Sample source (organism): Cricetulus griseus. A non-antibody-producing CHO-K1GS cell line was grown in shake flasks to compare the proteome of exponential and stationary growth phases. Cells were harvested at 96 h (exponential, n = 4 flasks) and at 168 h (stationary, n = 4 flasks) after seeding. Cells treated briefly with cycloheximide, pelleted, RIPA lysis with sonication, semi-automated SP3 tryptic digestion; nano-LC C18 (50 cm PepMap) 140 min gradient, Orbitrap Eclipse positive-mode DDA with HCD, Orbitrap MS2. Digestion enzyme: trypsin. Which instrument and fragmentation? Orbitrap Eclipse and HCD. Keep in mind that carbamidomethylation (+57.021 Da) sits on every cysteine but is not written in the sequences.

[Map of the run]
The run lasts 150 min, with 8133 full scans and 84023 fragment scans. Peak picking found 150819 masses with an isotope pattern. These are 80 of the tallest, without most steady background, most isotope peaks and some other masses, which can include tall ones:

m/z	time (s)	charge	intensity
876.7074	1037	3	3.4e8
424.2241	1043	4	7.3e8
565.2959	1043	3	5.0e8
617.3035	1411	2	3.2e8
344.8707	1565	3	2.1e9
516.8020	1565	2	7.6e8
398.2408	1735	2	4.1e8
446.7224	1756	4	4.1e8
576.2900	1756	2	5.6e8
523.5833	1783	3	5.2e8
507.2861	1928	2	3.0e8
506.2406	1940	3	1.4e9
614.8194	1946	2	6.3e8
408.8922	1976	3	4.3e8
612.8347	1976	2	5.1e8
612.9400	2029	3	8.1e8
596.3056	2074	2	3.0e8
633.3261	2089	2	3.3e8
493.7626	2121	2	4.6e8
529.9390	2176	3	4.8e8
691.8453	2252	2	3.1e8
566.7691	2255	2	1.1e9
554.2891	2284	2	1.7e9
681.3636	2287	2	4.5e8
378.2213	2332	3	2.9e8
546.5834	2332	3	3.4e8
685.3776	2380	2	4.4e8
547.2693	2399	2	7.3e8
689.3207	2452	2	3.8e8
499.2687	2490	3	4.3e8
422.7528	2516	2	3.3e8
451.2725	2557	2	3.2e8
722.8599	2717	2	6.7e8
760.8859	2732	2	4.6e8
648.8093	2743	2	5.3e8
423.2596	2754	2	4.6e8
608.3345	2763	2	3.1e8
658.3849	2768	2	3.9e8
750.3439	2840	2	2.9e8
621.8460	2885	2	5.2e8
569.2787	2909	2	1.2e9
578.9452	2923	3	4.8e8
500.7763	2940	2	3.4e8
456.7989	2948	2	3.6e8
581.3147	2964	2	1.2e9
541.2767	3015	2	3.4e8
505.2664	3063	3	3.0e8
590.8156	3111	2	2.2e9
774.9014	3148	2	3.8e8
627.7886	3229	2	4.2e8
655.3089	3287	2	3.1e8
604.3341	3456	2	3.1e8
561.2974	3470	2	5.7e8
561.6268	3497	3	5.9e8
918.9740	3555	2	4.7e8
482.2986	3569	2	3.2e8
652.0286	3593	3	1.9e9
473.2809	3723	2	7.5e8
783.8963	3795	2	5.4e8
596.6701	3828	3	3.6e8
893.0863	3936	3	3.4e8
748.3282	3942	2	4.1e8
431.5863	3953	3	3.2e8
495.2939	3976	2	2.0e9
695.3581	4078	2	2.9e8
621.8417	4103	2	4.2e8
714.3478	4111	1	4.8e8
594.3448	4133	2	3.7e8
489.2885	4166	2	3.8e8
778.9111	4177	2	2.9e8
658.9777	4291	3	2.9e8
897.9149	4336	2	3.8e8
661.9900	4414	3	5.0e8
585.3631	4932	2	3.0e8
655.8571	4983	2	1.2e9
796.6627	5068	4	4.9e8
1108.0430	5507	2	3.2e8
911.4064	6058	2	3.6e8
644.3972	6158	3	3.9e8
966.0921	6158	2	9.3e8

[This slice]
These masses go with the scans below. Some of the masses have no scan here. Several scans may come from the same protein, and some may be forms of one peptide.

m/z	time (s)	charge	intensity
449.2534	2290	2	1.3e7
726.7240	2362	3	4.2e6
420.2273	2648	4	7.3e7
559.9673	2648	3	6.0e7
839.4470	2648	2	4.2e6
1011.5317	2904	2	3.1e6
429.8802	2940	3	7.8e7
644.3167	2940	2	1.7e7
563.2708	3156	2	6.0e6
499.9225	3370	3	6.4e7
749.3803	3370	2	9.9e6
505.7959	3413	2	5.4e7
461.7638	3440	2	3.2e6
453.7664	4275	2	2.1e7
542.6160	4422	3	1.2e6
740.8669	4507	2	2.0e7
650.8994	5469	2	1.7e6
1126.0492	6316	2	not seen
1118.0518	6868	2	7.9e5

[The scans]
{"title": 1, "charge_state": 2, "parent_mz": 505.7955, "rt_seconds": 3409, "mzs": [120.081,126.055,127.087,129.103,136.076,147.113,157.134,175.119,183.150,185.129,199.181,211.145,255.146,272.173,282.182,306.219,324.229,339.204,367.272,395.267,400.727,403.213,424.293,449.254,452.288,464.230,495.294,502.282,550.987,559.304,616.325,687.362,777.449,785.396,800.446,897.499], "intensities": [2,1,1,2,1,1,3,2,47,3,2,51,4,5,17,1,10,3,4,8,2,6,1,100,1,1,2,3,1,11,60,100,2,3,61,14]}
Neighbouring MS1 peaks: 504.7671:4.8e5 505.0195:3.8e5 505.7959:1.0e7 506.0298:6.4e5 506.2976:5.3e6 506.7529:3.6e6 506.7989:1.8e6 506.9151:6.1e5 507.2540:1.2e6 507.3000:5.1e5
What each peak is:
- internal LA-CO, 157.134
- y1, 175.119
- a2, 183.150
- internal LA, 185.129
- b2, 211.145
- y2-NH3, 255.146
- y2, 272.173
- internal PLA, 282.182
- b3-H2O, 306.219
- b3, 324.229
- internal PLAG, 339.204
- a4, 367.272
- b4, 395.267
- y8(2+), 400.727
- y3, 403.213
- a5, 424.293
- y9(2+), 449.254
- b5, 452.288
- internal PLAGGV, 495.294
- y4, 502.282
- y5, 559.304
- y6, 616.325
- y7, 687.362
- y8, 800.446
- y9, 897.499
Leading candidate: LPLAGGVMPR (firm, 99%)
Source protein: Galectin (Lgals3, A0A8C2MX39)

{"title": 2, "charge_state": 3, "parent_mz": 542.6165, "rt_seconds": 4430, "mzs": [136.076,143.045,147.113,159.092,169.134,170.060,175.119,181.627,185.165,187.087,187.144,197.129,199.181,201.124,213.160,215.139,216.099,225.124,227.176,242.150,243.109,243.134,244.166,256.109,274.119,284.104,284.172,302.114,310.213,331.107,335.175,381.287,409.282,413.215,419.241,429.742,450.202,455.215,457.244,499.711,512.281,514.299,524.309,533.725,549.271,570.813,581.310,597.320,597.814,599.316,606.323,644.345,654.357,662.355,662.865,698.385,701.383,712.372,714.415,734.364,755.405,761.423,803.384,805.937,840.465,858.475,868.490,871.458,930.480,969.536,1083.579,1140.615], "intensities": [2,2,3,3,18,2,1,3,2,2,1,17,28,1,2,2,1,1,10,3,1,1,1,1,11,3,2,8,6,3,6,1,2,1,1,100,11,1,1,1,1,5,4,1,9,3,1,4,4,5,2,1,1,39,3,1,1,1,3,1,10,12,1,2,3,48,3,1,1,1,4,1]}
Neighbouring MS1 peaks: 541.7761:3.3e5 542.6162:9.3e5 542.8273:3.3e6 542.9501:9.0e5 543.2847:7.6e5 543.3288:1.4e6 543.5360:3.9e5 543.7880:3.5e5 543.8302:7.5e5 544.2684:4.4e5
What each peak is:
- y1, 147.113
- imm(W), 159.092
- a2, 274.119
- b2-H2O, 284.104
- y2, 284.172
- b2, 302.114
- y3, 413.215
- y4, 512.281
- y5-H2O, 581.310
- y11-H2O(2+), 597.320
- y11-NH3(2+), 597.814
- y5, 599.316
- y11(2+), 606.323
- y12-NH3(2+), 654.357
- y12(2+), 662.865
- y6, 698.385
- y7, 755.405
- y8, 868.490
- y9, 969.536
- y10, 1083.579
Leading candidate: DWIQNTLGVSVEHK (firm, 98%)
Source protein: Alkylglycerone-phosphate synthase (Agps, A0A8C2LHC6)

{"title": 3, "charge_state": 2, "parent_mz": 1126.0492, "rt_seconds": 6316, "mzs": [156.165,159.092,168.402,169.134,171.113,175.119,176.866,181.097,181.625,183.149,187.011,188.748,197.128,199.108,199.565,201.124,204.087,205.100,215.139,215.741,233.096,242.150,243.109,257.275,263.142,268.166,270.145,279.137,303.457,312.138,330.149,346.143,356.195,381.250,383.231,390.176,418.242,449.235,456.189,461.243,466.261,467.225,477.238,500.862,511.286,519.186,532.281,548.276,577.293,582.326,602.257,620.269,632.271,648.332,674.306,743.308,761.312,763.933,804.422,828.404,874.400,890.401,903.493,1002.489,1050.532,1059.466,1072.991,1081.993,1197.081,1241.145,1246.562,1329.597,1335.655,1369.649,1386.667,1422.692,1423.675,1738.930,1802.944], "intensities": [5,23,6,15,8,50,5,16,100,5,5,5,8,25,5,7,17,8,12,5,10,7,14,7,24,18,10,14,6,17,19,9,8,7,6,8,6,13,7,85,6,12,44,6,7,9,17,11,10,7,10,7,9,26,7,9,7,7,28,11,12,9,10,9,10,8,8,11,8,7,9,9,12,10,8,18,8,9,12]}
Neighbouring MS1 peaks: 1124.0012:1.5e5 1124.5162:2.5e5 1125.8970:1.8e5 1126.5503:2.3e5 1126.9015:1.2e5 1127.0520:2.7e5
What each peak is:
- a2, 215.139
- y2, 263.142
- y4, 461.243
- b4-H2O, 467.225
- y5, 532.281
- b5, 632.271
- b6-H2O, 743.308
- b6, 761.312
- b7, 874.400
- b11, 1246.562
- b12-H2O, 1329.597
Leading candidate: EINQM(ox)EISGDITLTSAAPTMI (good, 90%)
Source protein: Galectin (Lgals3, A0A8C2MX39)

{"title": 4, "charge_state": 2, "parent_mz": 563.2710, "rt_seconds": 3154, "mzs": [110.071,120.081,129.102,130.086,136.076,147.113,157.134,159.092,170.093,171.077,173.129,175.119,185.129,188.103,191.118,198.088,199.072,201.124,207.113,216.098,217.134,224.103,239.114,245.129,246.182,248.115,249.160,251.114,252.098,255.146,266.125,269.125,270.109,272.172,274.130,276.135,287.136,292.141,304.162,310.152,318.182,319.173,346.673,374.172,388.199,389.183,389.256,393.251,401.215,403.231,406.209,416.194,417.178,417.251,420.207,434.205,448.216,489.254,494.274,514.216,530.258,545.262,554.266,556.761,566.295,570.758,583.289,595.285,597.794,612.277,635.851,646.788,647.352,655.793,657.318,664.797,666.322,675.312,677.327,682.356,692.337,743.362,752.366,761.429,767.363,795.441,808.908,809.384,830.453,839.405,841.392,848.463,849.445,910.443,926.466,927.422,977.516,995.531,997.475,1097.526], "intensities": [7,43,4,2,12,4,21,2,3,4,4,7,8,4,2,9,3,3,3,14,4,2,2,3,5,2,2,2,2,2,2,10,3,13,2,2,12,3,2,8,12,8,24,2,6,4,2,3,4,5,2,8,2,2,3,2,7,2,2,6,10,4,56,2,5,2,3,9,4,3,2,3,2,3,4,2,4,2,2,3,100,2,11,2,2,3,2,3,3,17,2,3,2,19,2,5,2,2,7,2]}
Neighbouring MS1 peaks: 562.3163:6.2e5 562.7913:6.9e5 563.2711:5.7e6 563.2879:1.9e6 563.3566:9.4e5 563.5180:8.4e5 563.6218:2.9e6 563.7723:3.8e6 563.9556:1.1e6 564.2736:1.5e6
What each peak is:
- imm(F), 120.081
- y1, 175.119
- a2, 188.103
- b2-H2O, 198.088
- b2-NH3, 199.072
- b2, 216.098
- internal FP-CO, 217.134
- internal FP, 245.129
- b3-H2O, 269.125
- b3-NH3, 270.109
- b3, 287.136
- y3, 319.173
- y6(2+), 346.673
- internal PFE, 374.172
- a4, 406.209
- b4-H2O, 416.194
- b4-NH3, 417.178
- y7(2+), 420.207
- b4, 434.205
- y4, 448.216
- precursor-H2O(2+), 554.266
- y5, 595.285
- y6-NH3, 675.312
- y6, 692.337
- y7, 839.405
- y8, 910.443
- y9, 997.475
Leading candidate: QSAFPFESGR (firm, 99%)
Source protein: Galectin (Lgals3, A0A8C2MX39)

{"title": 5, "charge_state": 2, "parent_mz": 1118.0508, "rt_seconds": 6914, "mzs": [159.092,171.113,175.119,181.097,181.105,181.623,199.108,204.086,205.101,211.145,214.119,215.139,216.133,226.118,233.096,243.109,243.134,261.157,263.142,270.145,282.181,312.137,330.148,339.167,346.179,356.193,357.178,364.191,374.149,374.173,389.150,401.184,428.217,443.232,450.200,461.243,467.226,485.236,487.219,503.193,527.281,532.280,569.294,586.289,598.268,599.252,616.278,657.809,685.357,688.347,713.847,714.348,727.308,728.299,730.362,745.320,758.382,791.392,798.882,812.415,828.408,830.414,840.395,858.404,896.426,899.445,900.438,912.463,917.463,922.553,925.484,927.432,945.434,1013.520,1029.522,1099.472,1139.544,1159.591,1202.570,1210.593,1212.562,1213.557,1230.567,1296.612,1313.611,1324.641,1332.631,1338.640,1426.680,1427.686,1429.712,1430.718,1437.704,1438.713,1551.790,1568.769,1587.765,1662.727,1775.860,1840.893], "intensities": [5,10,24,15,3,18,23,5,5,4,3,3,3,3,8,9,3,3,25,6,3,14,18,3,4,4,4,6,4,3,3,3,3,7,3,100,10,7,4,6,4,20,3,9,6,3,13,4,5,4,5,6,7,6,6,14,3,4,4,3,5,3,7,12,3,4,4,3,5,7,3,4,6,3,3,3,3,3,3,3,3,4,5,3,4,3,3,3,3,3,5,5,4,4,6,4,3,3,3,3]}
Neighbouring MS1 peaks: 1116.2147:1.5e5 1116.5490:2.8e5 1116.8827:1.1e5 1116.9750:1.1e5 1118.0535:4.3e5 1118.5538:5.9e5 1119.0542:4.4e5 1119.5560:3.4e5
Against scan 3, the neutral mass is about 16.00 Da lighter. Recurring here: scan 3's y2, y4 and y5. Shifted by that mass: scan 3's b5 to 616.278, b6 to 745.320, b7 to 858.404, b11 to 1230.567.
What each peak is:
- internal PT-CO, 171.113
- internal PT-H2O, 181.097
- internal PT, 199.108
- internal TM-CO, 205.101
- a2, 215.139
- internal TM, 233.096
- internal NQ, 243.109
- b2, 243.134
- y2, 263.142
- internal APT, 270.145
- internal PTM-H2O, 312.137
- internal PTM, 330.148
- b3-H2O, 339.167
- y3-H2O, 346.179
- internal INQ, 356.193
- b3, 357.178
- y3, 364.191
- internal NQM, 374.149
- internal MEI, 374.173
- internal QME, 389.150
- internal APTM, 401.184
- y4-H2O, 443.232
- y4, 461.243
- b4-H2O, 467.226
- b4, 485.236
- internal NQME, 503.193
- y5, 532.280
- b5-H2O, 598.268
- b5-NH3, 599.252
- b5, 616.278
- b6-H2O, 727.308
- b6-NH3, 728.299
- b6, 745.320
- y8, 791.392
- a7, 830.414
- b7-H2O, 840.395
- b7, 858.404
- b8-H2O, 927.432
- b8, 945.434
- b10-H2O, 1099.472
- a11, 1202.570
- b11-H2O, 1212.562
- b11-H2O+i, 1213.557
- b11, 1230.567
- b12-H2O, 1313.611
- b13-H2O, 1426.680
- b13-NH3, 1427.686
Leading candidate: EINQMEISGDITLTSAAPTMI (firm, 99%)
Source protein: Galectin (Lgals3, A0A8C2MX39)

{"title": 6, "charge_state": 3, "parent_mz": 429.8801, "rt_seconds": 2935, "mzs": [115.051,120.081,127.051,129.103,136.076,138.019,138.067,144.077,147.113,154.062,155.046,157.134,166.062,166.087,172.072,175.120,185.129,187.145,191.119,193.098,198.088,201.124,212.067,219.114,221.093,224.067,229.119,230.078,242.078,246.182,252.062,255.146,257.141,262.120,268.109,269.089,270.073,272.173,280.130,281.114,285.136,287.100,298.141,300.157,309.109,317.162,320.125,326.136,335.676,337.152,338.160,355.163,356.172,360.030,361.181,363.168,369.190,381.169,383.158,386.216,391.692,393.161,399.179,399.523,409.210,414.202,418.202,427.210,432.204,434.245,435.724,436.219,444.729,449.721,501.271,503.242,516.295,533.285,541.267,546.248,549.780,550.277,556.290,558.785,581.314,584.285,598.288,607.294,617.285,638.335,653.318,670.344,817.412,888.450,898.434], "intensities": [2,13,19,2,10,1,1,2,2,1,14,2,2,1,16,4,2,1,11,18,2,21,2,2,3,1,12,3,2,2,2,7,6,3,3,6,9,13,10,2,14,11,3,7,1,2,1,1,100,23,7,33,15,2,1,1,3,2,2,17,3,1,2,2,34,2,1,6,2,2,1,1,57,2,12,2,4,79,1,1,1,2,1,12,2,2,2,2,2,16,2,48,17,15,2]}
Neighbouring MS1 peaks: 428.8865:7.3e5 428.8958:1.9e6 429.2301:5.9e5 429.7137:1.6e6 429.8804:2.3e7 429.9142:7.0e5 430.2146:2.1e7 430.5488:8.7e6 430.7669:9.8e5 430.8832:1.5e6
What each peak is:
- imm(F), 120.081
- a2, 144.077
- b2-H2O, 154.062
- b2-NH3, 155.046
- internal IA-CO, 157.134
- b2, 172.072
- y1, 175.120
- internal IA, 185.129
- internal AF-CO, 191.119
- internal DI-CO, 201.124
- internal AF, 219.114
- internal DI, 229.119
- internal ND, 230.078
- y2-NH3, 255.146
- internal FH-CO, 257.141
- internal FN, 262.120
- b3-H2O, 269.089
- b3-NH3, 270.073
- y2, 272.173
- internal FH, 285.136
- b3, 287.100
- internal DIA, 300.157
- y5(2+), 335.676
- internal AFH, 356.172
- y3-NH3, 369.190
- b4-NH3, 383.158
- y3, 386.216
- internal HFN, 399.179
- y6(2+), 409.210
- internal NDIA, 414.202
- internal FHF, 432.204
- y7-NH3(2+), 436.219
- y7(2+), 444.729
- y8(2+), 501.271
- internal AFHF, 503.242
- y4, 533.285
- internal FHFN, 546.248
- y9-H2O(2+), 549.780
- y9-NH3(2+), 550.277
- y9(2+), 558.785
- y10-NH3(2+), 607.294
- y5-NH3, 653.318
- y5, 670.344
- y6, 817.412
- y7, 888.450
Leading candidate: GNDIAFHFNPR (firm, 99%)
Source protein: Galectin (Lgals3, A0A8C2MX39)

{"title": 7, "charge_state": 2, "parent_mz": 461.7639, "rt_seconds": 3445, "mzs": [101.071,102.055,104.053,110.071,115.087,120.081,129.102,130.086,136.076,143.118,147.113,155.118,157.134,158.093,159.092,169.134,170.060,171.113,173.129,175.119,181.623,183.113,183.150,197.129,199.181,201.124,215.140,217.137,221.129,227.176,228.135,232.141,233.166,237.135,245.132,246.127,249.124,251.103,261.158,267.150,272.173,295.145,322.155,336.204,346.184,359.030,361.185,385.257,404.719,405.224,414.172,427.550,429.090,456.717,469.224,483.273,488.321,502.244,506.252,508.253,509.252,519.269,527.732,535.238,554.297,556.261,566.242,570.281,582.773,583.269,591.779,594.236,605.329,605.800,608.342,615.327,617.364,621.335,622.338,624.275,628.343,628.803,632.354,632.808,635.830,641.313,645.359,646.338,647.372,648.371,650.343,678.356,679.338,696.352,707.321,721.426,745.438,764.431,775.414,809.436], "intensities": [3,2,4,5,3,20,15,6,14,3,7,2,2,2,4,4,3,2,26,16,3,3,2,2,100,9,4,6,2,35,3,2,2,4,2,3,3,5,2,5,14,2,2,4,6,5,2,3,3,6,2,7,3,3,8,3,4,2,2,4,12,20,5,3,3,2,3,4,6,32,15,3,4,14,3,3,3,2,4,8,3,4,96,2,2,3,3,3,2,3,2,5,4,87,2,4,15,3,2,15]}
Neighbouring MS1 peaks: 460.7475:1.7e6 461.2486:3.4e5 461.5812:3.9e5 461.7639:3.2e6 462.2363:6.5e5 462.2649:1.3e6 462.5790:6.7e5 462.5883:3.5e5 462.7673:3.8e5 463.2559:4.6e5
What each peak is:
- imm(M), 104.053
- imm(F), 120.081
- y1-NH3, 158.093
- y1, 175.119
- a2, 199.181
- b2, 227.176
- y2, 322.155
- y6(2+), 405.224
- y3, 469.224
- y4-CH4SO, 519.269
- y4-NH3, 566.242
- y4, 583.269
- y5-CH4SO, 632.354
- y5, 696.352
- y6-CH4SO, 745.438
- y6, 809.436
Leading candidate: IILNFM(ox)R (firm, 99%)
Source protein: Galectin (Lgals3, A0A8C2MX39)

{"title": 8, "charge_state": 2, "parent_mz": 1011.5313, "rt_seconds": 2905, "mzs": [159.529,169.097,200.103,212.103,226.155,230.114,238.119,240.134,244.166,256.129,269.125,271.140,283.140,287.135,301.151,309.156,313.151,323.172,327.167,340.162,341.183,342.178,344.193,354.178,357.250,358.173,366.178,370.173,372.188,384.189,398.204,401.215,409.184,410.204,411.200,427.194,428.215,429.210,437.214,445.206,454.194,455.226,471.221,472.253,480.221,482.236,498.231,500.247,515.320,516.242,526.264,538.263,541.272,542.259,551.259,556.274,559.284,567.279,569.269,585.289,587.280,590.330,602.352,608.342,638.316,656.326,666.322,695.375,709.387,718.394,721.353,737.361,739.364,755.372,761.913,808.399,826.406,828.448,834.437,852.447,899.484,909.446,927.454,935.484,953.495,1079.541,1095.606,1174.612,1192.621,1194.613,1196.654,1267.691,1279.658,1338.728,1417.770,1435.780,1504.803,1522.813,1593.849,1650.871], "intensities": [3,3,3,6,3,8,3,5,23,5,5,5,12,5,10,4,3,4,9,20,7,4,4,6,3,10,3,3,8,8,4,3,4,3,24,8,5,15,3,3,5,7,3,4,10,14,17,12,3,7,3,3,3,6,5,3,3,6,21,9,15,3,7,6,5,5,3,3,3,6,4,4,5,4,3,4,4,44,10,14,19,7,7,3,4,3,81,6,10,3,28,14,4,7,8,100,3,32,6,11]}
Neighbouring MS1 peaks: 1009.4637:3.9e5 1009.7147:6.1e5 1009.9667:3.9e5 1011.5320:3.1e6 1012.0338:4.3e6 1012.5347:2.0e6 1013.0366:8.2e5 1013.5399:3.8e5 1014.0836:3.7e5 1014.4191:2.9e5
What each peak is:
- internal PA, 169.097
- internal AAG, 200.103
- b3-H2O, 212.103
- y2-H2O, 226.155
- b3, 230.114
- internal ASP-H2O, 238.119
- internal PAA, 240.134
- y2, 244.166
- internal ASP, 256.129
- internal AAGA, 271.140
- b4-H2O, 283.140
- internal SAAG, 287.135
- b4, 301.151
- internal GASP, 313.151
- internal ASPA, 327.167
- internal PAAT, 341.183
- a5, 344.193
- b5-H2O, 354.178
- y3, 357.250
- b5, 372.188
- a6, 401.215
- b6-H2O, 411.200
- b6, 429.210
- a7, 472.253
- b7-H2O, 482.236
- b7, 500.247
- y5, 515.320
- a8, 559.284
- b8-H2O, 569.269
- internal PESGTI, 585.289
- b8, 587.280
- y6, 602.352
- b9-H2O, 666.322
- y15-H2O(2+), 709.387
- y15(2+), 718.394
- b10-H2O, 737.361
- b10, 755.372
- y16(2+), 761.913
- b11-H2O, 808.399
- b11, 826.406
- y8, 828.448
- y19-H2O(2+), 852.447
- y9, 899.484
- b12-H2O, 909.446
- b12, 927.454
- y11, 1095.606
- b15, 1194.613
- y12, 1196.654
- y13, 1267.691
- y14, 1338.728
- y15-H2O, 1417.770
- y15, 1435.780
- y16-H2O, 1504.803
- y16, 1522.813
- y17, 1593.849
- y18, 1650.871
Leading candidate: AASAAGASPAATPVAPESGTIPK (firm, 99%)
Source protein: Alkylglycerone-phosphate synthase (Agps, A0A8C2LHC6)

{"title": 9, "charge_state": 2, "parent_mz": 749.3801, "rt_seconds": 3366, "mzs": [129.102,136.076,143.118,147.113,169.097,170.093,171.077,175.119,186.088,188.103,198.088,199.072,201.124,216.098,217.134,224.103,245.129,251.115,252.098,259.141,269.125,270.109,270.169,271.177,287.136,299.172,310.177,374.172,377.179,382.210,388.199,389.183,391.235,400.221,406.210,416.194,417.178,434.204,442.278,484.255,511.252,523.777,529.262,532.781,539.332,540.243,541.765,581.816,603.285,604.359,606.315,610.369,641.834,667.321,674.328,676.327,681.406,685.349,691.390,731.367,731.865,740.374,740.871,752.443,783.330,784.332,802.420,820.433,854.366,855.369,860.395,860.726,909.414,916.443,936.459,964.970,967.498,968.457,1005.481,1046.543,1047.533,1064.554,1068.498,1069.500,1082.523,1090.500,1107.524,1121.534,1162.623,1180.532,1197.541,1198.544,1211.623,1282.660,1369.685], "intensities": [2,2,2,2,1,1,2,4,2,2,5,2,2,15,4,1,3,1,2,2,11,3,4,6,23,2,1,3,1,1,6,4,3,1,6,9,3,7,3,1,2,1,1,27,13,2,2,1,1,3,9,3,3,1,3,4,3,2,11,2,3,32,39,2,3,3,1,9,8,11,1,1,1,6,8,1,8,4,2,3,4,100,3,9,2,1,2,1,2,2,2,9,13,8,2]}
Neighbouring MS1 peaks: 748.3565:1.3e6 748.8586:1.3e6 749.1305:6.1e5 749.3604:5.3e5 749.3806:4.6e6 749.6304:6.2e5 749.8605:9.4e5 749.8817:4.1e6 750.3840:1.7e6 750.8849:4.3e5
Compared with scan 4, the neutral mass is about 372.22 Da heavier. Shared peaks include that scan's b2, b3 and b4. Moved by the same mass, divided by the ion's charge: that scan's y3 to 691.390 (y6 here), y4 to 820.433 (y7 here), y5 to 967.498 (y8 here), y6 to 1064.554 (y9 here), y6(2+) to 532.781 (y9(2+) here).
What each peak is:
- y1-H2O, 129.102
- y1, 147.113
- a2, 188.103
- b2-H2O, 198.088
- b2-NH3, 199.072
- b2, 216.098
- internal FP-CO, 217.134
- internal FP, 245.129
- a3, 259.141
- b3-H2O, 269.125
- b3-NH3, 270.109
- b3, 287.136
- internal PFE, 374.172
- y3, 391.235
- a4, 406.210
- b4-H2O, 416.194
- b4-NH3, 417.178
- b4, 434.204
- y8(2+), 484.255
- y9-H2O(2+), 523.777
- y9(2+), 532.781
- y5, 604.359
- y10(2+), 606.315
- y11(2+), 641.834
- b12-H2O(2+), 667.321
- internal PFESGR, 674.328
- b12(2+), 676.327
- y12(2+), 685.349
- y6, 691.390
- precursor-H2O(2+), 740.374
- precursor-NH3(2+), 740.871
- y7-H2O, 802.420
- y7, 820.433
- y8, 967.498
- y9-H2O, 1046.543
- y9-NH3, 1047.533
- y9, 1064.554
- b10-NH3, 1090.500
- b10, 1107.524
- y10, 1211.623
- y11, 1282.660
- y12, 1369.685
Leading candidate: QSAFPFESGRPFK (firm, 99%)
Source protein: Galectin (Lgals3, A0A8C2MX39)
Further peaks fit a co-eluting peptide: AGGIETIANEYSDR, charge 2, m/z 748.36; its peaks: y1 175.119, b3 186.088, b4 299.172, y3 377.179, b6 529.262, y4 540.243, y6 783.330, y7 854.366, y9 1068.498, y10 1197.541

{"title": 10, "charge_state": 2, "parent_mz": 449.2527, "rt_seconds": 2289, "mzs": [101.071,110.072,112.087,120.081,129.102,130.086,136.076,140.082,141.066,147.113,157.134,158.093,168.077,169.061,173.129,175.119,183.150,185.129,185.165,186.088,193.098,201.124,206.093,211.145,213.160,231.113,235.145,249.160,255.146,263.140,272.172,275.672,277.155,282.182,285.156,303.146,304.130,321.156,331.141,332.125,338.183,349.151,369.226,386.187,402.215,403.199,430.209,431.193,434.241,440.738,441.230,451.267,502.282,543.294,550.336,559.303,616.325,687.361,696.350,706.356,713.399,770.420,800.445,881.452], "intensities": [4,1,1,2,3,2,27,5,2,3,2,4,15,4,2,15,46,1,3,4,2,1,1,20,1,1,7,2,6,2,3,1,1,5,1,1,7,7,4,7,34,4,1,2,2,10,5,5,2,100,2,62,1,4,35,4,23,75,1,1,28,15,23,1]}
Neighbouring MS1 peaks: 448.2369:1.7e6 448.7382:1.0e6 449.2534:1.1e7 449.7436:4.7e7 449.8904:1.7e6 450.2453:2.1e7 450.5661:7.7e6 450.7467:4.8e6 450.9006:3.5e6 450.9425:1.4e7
Against scan 1, this peptide measures about 113.09 Da lighter. Shared peaks include that scan's y1, y2, y4, y5, y6, y7 and y8. Moved by the same mass: that scan's b3 to 211.145 (b2 here), b4 to 282.182 (b3 here).
What each peak is:
- imm(R-NH3), 112.087
- internal LA-CO, 157.134
- y1-NH3, 158.093
- y1, 175.119
- a2, 183.150
- internal LA, 185.129
- internal AGG, 186.088
- b2, 211.145
- y2-NH3, 255.146
- y2, 272.172
- b3, 282.182
- internal AGGV, 285.156
- y3-NH3, 386.187
- precursor-NH3(2+), 440.738
- y4, 502.282
- y5, 559.303
- y6, 616.325
- y7, 687.361
- y8, 800.445
Leading candidate: PLAGGVMPR (firm, 99%)
Source protein: Galectin (Lgals3, A0A8C2MX39)

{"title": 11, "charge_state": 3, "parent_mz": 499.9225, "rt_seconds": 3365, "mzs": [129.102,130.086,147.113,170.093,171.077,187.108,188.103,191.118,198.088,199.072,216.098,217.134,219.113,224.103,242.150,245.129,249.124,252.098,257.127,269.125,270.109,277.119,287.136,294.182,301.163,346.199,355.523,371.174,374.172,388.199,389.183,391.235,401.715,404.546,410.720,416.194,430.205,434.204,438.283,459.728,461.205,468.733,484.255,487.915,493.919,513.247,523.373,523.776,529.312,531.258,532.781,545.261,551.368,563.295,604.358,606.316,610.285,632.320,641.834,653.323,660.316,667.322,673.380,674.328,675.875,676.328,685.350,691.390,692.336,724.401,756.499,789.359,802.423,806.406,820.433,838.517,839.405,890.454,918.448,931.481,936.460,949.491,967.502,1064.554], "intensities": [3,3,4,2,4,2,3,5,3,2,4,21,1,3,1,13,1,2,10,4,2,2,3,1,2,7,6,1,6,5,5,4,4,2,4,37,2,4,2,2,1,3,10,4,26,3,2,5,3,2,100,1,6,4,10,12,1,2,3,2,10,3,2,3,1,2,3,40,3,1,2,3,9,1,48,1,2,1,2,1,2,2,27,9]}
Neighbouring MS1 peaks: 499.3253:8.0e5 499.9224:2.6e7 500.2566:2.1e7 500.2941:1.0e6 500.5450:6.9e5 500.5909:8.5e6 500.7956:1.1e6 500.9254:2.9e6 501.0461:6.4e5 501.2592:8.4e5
The same neutral mass as scan 9, at another charge and at about the same time. Recurring here: scan 9's y7, y8, y8(2+), y9, y9(2+), y10(2+), y11(2+) and y12(2+).
What each peak is:
- y1-H2O, 129.102
- y1-NH3, 130.086
- y1, 147.113
- a2, 188.103
- internal AF-CO, 191.118
- b2-H2O, 198.088
- b2-NH3, 199.072
- b2, 216.098
- internal FP-CO, 217.134
- internal AF, 219.113
- internal FP, 245.129
- internal FE-CO, 249.124
- b3-H2O, 269.125
- b3-NH3, 270.109
- internal FE, 277.119
- b3, 287.136
- y2, 294.182
- internal SGR, 301.163
- y6(2+), 346.199
- internal PFE, 374.172
- y3, 391.235
- y7-H2O(2+), 401.715
- y10(3+), 404.546
- y7(2+), 410.720
- b4-H2O, 416.194
- internal ESGR, 430.205
- b4, 434.204
- internal PFES, 461.205
- y8(2+), 484.255
- precursor-H2O(3+), 493.919
- b5-H2O, 513.247
- y9-H2O(2+), 523.776
- b5, 531.258
- y9(2+), 532.781
- b10-H2O(2+), 545.261
- y5, 604.358
- y10(2+), 606.316
- y11(2+), 641.834
- b6-H2O, 660.316
- b12-H2O(2+), 667.322
- y6-H2O, 673.380
- internal PFESGR, 674.328
- b12(2+), 676.328
- y12(2+), 685.350
- y6, 691.390
- b7-H2O, 789.359
- y7-H2O, 802.423
- y7, 820.433
- y8-H2O, 949.491
- y8, 967.502
- y9, 1064.554
Leading candidate: QSAFPFESGRPFK (firm, 99%)
Source protein: Galectin (Lgals3, A0A8C2MX39)

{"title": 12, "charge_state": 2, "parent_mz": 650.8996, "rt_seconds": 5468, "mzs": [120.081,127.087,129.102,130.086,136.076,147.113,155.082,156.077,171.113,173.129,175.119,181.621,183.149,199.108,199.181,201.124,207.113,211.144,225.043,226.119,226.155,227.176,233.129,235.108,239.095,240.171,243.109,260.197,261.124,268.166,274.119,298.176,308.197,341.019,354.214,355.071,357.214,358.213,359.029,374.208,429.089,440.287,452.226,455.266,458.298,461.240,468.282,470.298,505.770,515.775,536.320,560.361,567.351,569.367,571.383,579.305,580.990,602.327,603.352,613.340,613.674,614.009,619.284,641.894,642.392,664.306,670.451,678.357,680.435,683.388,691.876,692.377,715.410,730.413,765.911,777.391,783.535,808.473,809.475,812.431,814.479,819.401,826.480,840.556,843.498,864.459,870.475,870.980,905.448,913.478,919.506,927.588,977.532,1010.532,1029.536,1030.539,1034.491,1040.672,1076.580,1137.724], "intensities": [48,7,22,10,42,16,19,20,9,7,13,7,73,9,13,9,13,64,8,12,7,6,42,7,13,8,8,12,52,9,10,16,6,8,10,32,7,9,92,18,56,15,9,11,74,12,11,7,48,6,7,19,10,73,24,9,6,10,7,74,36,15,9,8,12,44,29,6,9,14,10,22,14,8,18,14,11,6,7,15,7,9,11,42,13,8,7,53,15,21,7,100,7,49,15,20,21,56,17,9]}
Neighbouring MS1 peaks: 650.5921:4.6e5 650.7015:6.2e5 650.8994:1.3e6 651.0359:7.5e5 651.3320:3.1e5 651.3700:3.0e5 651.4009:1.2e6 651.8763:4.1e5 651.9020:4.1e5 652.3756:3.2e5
What each peak is:
- y1-H2O, 129.102
- y1-NH3, 130.086
- imm(Y), 136.076
- y1, 147.113
- a2, 233.129
- y2, 260.197
- b2, 261.124
- internal PLS, 298.176
- internal SGLV, 357.214
- b3, 374.208
- y4-H2O, 440.287
- y4, 458.298
- b4, 461.240
- internal PLSGL, 468.282
- y11-H2O(2+), 560.361
- internal PLSGLV, 567.351
- y11(2+), 569.367
- y5, 571.383
- b6-H2O, 613.340
- precursor-H2O(2+), 641.894
- precursor-H2O(2+)+i, 642.392
- y6, 670.451
- b7, 730.413
- y7, 783.535
- y8, 840.556
- b8, 843.498
- y9, 927.588
- y10, 1040.672
- y11, 1137.724
Leading candidate: YPLSGLVLPTLK (firm, 99%)
Source protein: Alkylglycerone-phosphate synthase (Agps, A0A8C2LHC6)
Further peaks fit a co-eluting peptide: LLDFVLGQEIR, charge 2, m/z 651.88; its peaks: y1 175.119, b2 227.176, y5 602.327, y6 715.410, y7 814.479, y9 1076.580

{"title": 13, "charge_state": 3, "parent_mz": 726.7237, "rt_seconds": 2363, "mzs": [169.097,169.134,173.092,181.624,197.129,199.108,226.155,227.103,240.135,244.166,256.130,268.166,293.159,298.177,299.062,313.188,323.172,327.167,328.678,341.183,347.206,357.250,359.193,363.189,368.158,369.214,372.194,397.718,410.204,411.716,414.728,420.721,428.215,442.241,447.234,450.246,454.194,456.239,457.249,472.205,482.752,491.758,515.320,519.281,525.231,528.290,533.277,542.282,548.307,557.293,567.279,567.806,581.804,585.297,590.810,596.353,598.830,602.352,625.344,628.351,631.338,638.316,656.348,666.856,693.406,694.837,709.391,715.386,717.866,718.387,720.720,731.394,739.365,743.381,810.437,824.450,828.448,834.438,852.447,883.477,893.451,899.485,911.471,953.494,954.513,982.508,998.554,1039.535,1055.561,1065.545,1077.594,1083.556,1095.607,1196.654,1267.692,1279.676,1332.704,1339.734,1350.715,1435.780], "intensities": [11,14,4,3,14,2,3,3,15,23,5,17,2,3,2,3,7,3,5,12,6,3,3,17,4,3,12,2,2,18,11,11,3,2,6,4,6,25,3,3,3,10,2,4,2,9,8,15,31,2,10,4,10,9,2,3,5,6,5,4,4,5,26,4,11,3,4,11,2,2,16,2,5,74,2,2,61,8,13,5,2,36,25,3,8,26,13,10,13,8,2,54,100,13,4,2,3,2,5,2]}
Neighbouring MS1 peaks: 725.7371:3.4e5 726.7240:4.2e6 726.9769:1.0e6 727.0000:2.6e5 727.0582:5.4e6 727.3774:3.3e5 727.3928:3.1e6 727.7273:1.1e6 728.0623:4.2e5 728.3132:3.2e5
Against scan 8, the neutral mass is about 156.10 Da heavier. The peaks in common include that scan's y5, y6, y8, y9, y11, y12, y13 and y15. Shifted by that mass: that scan's b4 to 457.249 (b5 here), b5 to 528.290 (b6 here), b7 to 656.348 (b8 here), b8 to 743.381 (b9 here), b10 to 911.471 (b11 here).
What each peak is:
- internal PA, 169.097
- internal PV-CO, 169.134
- internal AT, 173.092
- internal PV, 197.129
- internal TP, 199.108
- y2-H2O, 226.155
- internal PE, 227.103
- internal PAA, 240.135
- y2, 244.166
- internal ASP, 256.130
- internal PVA, 268.166
- b7(2+), 293.159
- internal TPV, 298.177
- internal ASPA, 327.167
- b8(2+), 328.678
- internal PAAT, 341.183
- y3, 357.250
- internal SGTI, 359.193
- b9-H2O(2+), 363.189
- internal ATPV, 369.214
- b9(2+), 372.194
- b10-H2O(2+), 411.716
- y8(2+), 414.728
- b10(2+), 420.721
- b11-H2O(2+), 447.234
- y9(2+), 450.246
- b11(2+), 456.239
- b5, 457.249
- internal PESGT, 472.205
- b12-H2O(2+), 482.752
- b12(2+), 491.758
- y5, 515.320
- b6, 528.290
- b13-H2O(2+), 533.277
- b13(2+), 542.282
- y11(2+), 548.307
- b14-H2O(2+), 581.804
- b14(2+), 590.810
- y12(2+), 598.830
- y6, 602.352
- y13-H2O(2+), 625.344
- a8, 628.351
- b15-H2O(2+), 631.338
- b8, 656.348
- b16-H2O(2+), 666.856
- y15-H2O(2+), 709.391
- b17-H2O(2+), 715.386
- precursor-H2O(3+), 720.720
- y7, 731.394
- b9, 743.381
- y8-H2O, 810.437
- y8, 828.448
- y19-H2O(2+), 852.447
- a11, 883.477
- y9, 899.485
- b11, 911.471
- a12, 954.513
- b12, 982.508
- y10, 998.554
- a13, 1055.561
- b13-H2O, 1065.545
- y11-H2O, 1077.594
- b13, 1083.556
- y11, 1095.607
- y12, 1196.654
- y13, 1267.692
- b15, 1279.676
- b16-H2O, 1332.704
- b16, 1350.715
- y15, 1435.780
Leading candidate: RAASAAGASPAATPVAPESGTIPK (firm, 99%)
Source protein: Alkylglycerone-phosphate synthase (Agps, A0A8C2LHC6)

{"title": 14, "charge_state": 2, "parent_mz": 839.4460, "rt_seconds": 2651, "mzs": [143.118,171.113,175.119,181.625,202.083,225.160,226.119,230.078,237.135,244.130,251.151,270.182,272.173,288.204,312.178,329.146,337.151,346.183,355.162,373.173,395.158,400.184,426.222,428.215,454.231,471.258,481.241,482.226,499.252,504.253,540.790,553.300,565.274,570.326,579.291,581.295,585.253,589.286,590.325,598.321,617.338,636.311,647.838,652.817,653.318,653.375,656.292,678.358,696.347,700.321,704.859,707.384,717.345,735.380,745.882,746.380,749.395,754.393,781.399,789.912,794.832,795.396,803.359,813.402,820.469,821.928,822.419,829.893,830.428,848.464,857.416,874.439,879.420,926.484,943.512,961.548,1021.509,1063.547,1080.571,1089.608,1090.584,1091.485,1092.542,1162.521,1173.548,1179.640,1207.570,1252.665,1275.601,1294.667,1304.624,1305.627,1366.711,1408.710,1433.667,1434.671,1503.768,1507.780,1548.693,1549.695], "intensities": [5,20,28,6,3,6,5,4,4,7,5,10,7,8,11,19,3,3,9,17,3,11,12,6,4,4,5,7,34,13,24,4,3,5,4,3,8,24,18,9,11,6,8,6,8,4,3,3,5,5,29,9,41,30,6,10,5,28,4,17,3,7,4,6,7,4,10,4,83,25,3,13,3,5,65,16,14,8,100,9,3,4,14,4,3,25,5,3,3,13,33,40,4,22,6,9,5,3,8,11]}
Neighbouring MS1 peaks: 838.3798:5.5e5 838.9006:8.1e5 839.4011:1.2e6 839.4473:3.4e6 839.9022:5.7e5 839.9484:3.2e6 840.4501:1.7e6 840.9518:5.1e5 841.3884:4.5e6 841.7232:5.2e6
What each peak is:
- a2, 143.118
- b2, 171.113
- y1, 175.119
- internal ND-CO, 202.083
- internal ND, 230.078
- internal VH, 237.135
- internal HL, 251.151
- b3, 270.182
- y2, 312.178
- internal VND, 329.146
- internal AVND, 400.184
- y3, 426.222
- internal VNDV, 428.215
- a5, 471.258
- b5-H2O, 481.241
- b5-NH3, 482.226
- b5, 499.252
- y8(2+), 540.790
- a6, 570.326
- b6-NH3, 581.295
- y4, 589.286
- y9(2+), 590.325
- b6, 598.321
- y10(2+), 647.838
- y11-NH3(2+), 696.347
- y5-NH3, 700.321
- y11(2+), 704.859
- a7, 707.384
- y5, 717.345
- b7, 735.380
- y12-NH3(2+), 745.882
- y12(2+), 754.393
- y13-NH3(2+), 781.399
- y13(2+), 789.912
- y6-NH3, 813.402
- a8, 820.469
- y6, 830.428
- b8, 848.464
- y7-NH3, 926.484
- y7, 943.512
- b9, 961.548
- y8-NH3, 1063.547
- y8, 1080.571
- b10, 1089.608
- y9, 1179.640
- b11, 1252.665
- y10, 1294.667
- b12, 1366.711
- y11, 1408.710
- b13, 1503.768
- y12, 1507.780
Leading candidate: VAVNDVHLLQYNHR (firm, 99%)
Source protein: Galectin (Lgals3, A0A8C2MX39)
Further peaks fit a co-eluting peptide: KDEPDAFQELGTGNR, charge 2, m/z 838.90; its peaks: b2 244.130, y3 346.183, b3 373.173, y5 504.253, b5 585.253, y6 617.338, b6 656.292, y7 746.380, b7 803.359, y8 874.439, y9 1021.509, y10 1092.542, b10 1173.548, y11 1207.570, y12 1304.624, y13 1433.667, y14 1548.693

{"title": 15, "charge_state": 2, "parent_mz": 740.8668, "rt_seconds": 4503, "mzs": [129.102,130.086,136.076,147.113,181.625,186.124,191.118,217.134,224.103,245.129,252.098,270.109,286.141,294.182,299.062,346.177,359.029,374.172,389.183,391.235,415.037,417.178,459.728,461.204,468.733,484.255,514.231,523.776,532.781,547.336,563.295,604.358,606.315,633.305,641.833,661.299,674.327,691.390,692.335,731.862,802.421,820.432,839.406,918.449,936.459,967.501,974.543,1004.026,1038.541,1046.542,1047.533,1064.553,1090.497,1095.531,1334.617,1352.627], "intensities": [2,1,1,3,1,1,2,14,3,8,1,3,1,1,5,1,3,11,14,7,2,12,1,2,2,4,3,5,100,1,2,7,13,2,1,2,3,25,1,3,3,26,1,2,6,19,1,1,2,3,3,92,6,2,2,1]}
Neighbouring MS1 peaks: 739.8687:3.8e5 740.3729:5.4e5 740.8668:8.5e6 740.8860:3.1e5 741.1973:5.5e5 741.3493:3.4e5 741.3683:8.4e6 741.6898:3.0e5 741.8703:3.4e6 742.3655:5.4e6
Compared with scan 9, this peptide measures about 17.03 Da lighter. Shared peaks include scan 9's y6, y7, y8, y8(2+), y9, y9(2+), y10(2+) and y11(2+). Moved by the same mass: scan 9's b3 to 270.109, b4 to 417.178, b10 to 1090.497.
What each peak is:
- y1-H2O, 129.102
- y1-NH3, 130.086
- y1, 147.113
- internal FP-CO, 217.134
- internal FP, 245.129
- b3-H2O, 252.098
- b3, 270.109
- y2, 294.182
- internal PFE, 374.172
- a4, 389.183
- y3, 391.235
- b4, 417.178
- internal PFES, 461.204
- y8(2+), 484.255
- b5, 514.231
- y9-H2O(2+), 523.776
- y9(2+), 532.781
- y4, 547.336
- y5, 604.358
- y10(2+), 606.315
- a6, 633.305
- y11(2+), 641.833
- b6, 661.299
- internal PFESGR, 674.327
- y6, 691.390
- precursor-H2O(2+), 731.862
- y7-H2O, 802.421
- y7, 820.432
- y8, 967.501
- y9-H2O, 1046.542
- y9-NH3, 1047.533
- y9, 1064.553
- b10, 1090.497
- b12, 1334.617
Leading candidate: (pyro)-QSAFPFESGRPFK (firm, 99%)
Source protein: Galectin (Lgals3, A0A8C2MX39)

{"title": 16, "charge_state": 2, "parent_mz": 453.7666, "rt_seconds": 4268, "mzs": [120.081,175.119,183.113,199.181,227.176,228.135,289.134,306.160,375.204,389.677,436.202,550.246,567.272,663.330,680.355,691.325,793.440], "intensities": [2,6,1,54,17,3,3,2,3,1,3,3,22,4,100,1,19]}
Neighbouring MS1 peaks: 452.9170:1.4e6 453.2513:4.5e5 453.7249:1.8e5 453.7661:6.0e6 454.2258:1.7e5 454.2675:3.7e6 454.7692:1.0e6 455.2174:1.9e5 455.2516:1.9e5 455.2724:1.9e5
Compared with scan 7, this peptide measures about 15.99 Da lighter. Shared peaks include scan 7's b2 and y1. Moved by the same mass: that scan's y2 to 306.160, y4 to 567.272, y5 to 680.355, y6 to 793.440.
What each peak is:
- imm(F), 120.081
- y1, 175.119
- a2, 199.181
- b2, 227.176
- internal LN, 228.135
- y2-NH3, 289.134
- y2, 306.160
- internal LNF, 375.204
- y3-NH3, 436.202
- y4-NH3, 550.246
- y4, 567.272
- y5-NH3, 663.330
- y5, 680.355
- y6, 793.440
Leading candidate: IILNFMR (firm, 99%)
Source protein: Galectin (Lgals3, A0A8C2MX39)

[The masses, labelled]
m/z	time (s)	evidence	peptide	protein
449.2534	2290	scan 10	PLAGGVMPR	Lgals3
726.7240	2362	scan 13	RAASAAGASPAATPVAPESGTIPK	Agps
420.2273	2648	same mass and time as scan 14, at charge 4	VAVNDVHLLQYNHR	Lgals3
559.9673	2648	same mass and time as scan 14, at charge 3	VAVNDVHLLQYNHR	Lgals3
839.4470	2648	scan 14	VAVNDVHLLQYNHR	Lgals3
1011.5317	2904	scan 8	AASAAGASPAATPVAPESGTIPK	Agps
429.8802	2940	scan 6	GNDIAFHFNPR	Lgals3
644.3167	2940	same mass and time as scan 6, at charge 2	GNDIAFHFNPR	Lgals3
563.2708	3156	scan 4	QSAFPFESGR	Lgals3
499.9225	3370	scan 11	QSAFPFESGRPFK	Lgals3
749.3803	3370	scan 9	QSAFPFESGRPFK	Lgals3
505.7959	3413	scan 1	LPLAGGVMPR	Lgals3
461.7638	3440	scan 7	IILNFM(ox)R	Lgals3
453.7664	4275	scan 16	IILNFMR	Lgals3
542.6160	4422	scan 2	DWIQNTLGVSVEHK	Agps
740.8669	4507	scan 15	(pyro)-QSAFPFESGRPFK	Lgals3
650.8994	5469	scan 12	YPLSGLVLPTLK	Agps
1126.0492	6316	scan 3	EINQM(ox)EISGDITLTSAAPTMI	Lgals3
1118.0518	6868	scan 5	EINQMEISGDITLTSAAPTMI	Lgals3

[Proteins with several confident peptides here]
- Scans 1, 3, 4, 5, 6, 7, 9, 10, 11, 14, 15 and 16: 8 peptides of Galectin (Lgals3, A0A8C2MX39). These scans cover residues 131-140, 156-173, 198-210, 222-235 and 241-261 of its 261 residues.
- Scans 2, 8, 12 and 13: 4 peptides of Alkylglycerone-phosphate synthase (Agps, A0A8C2LHC6). These scans cover residues 74-97 and 130-155 of its 670 residues.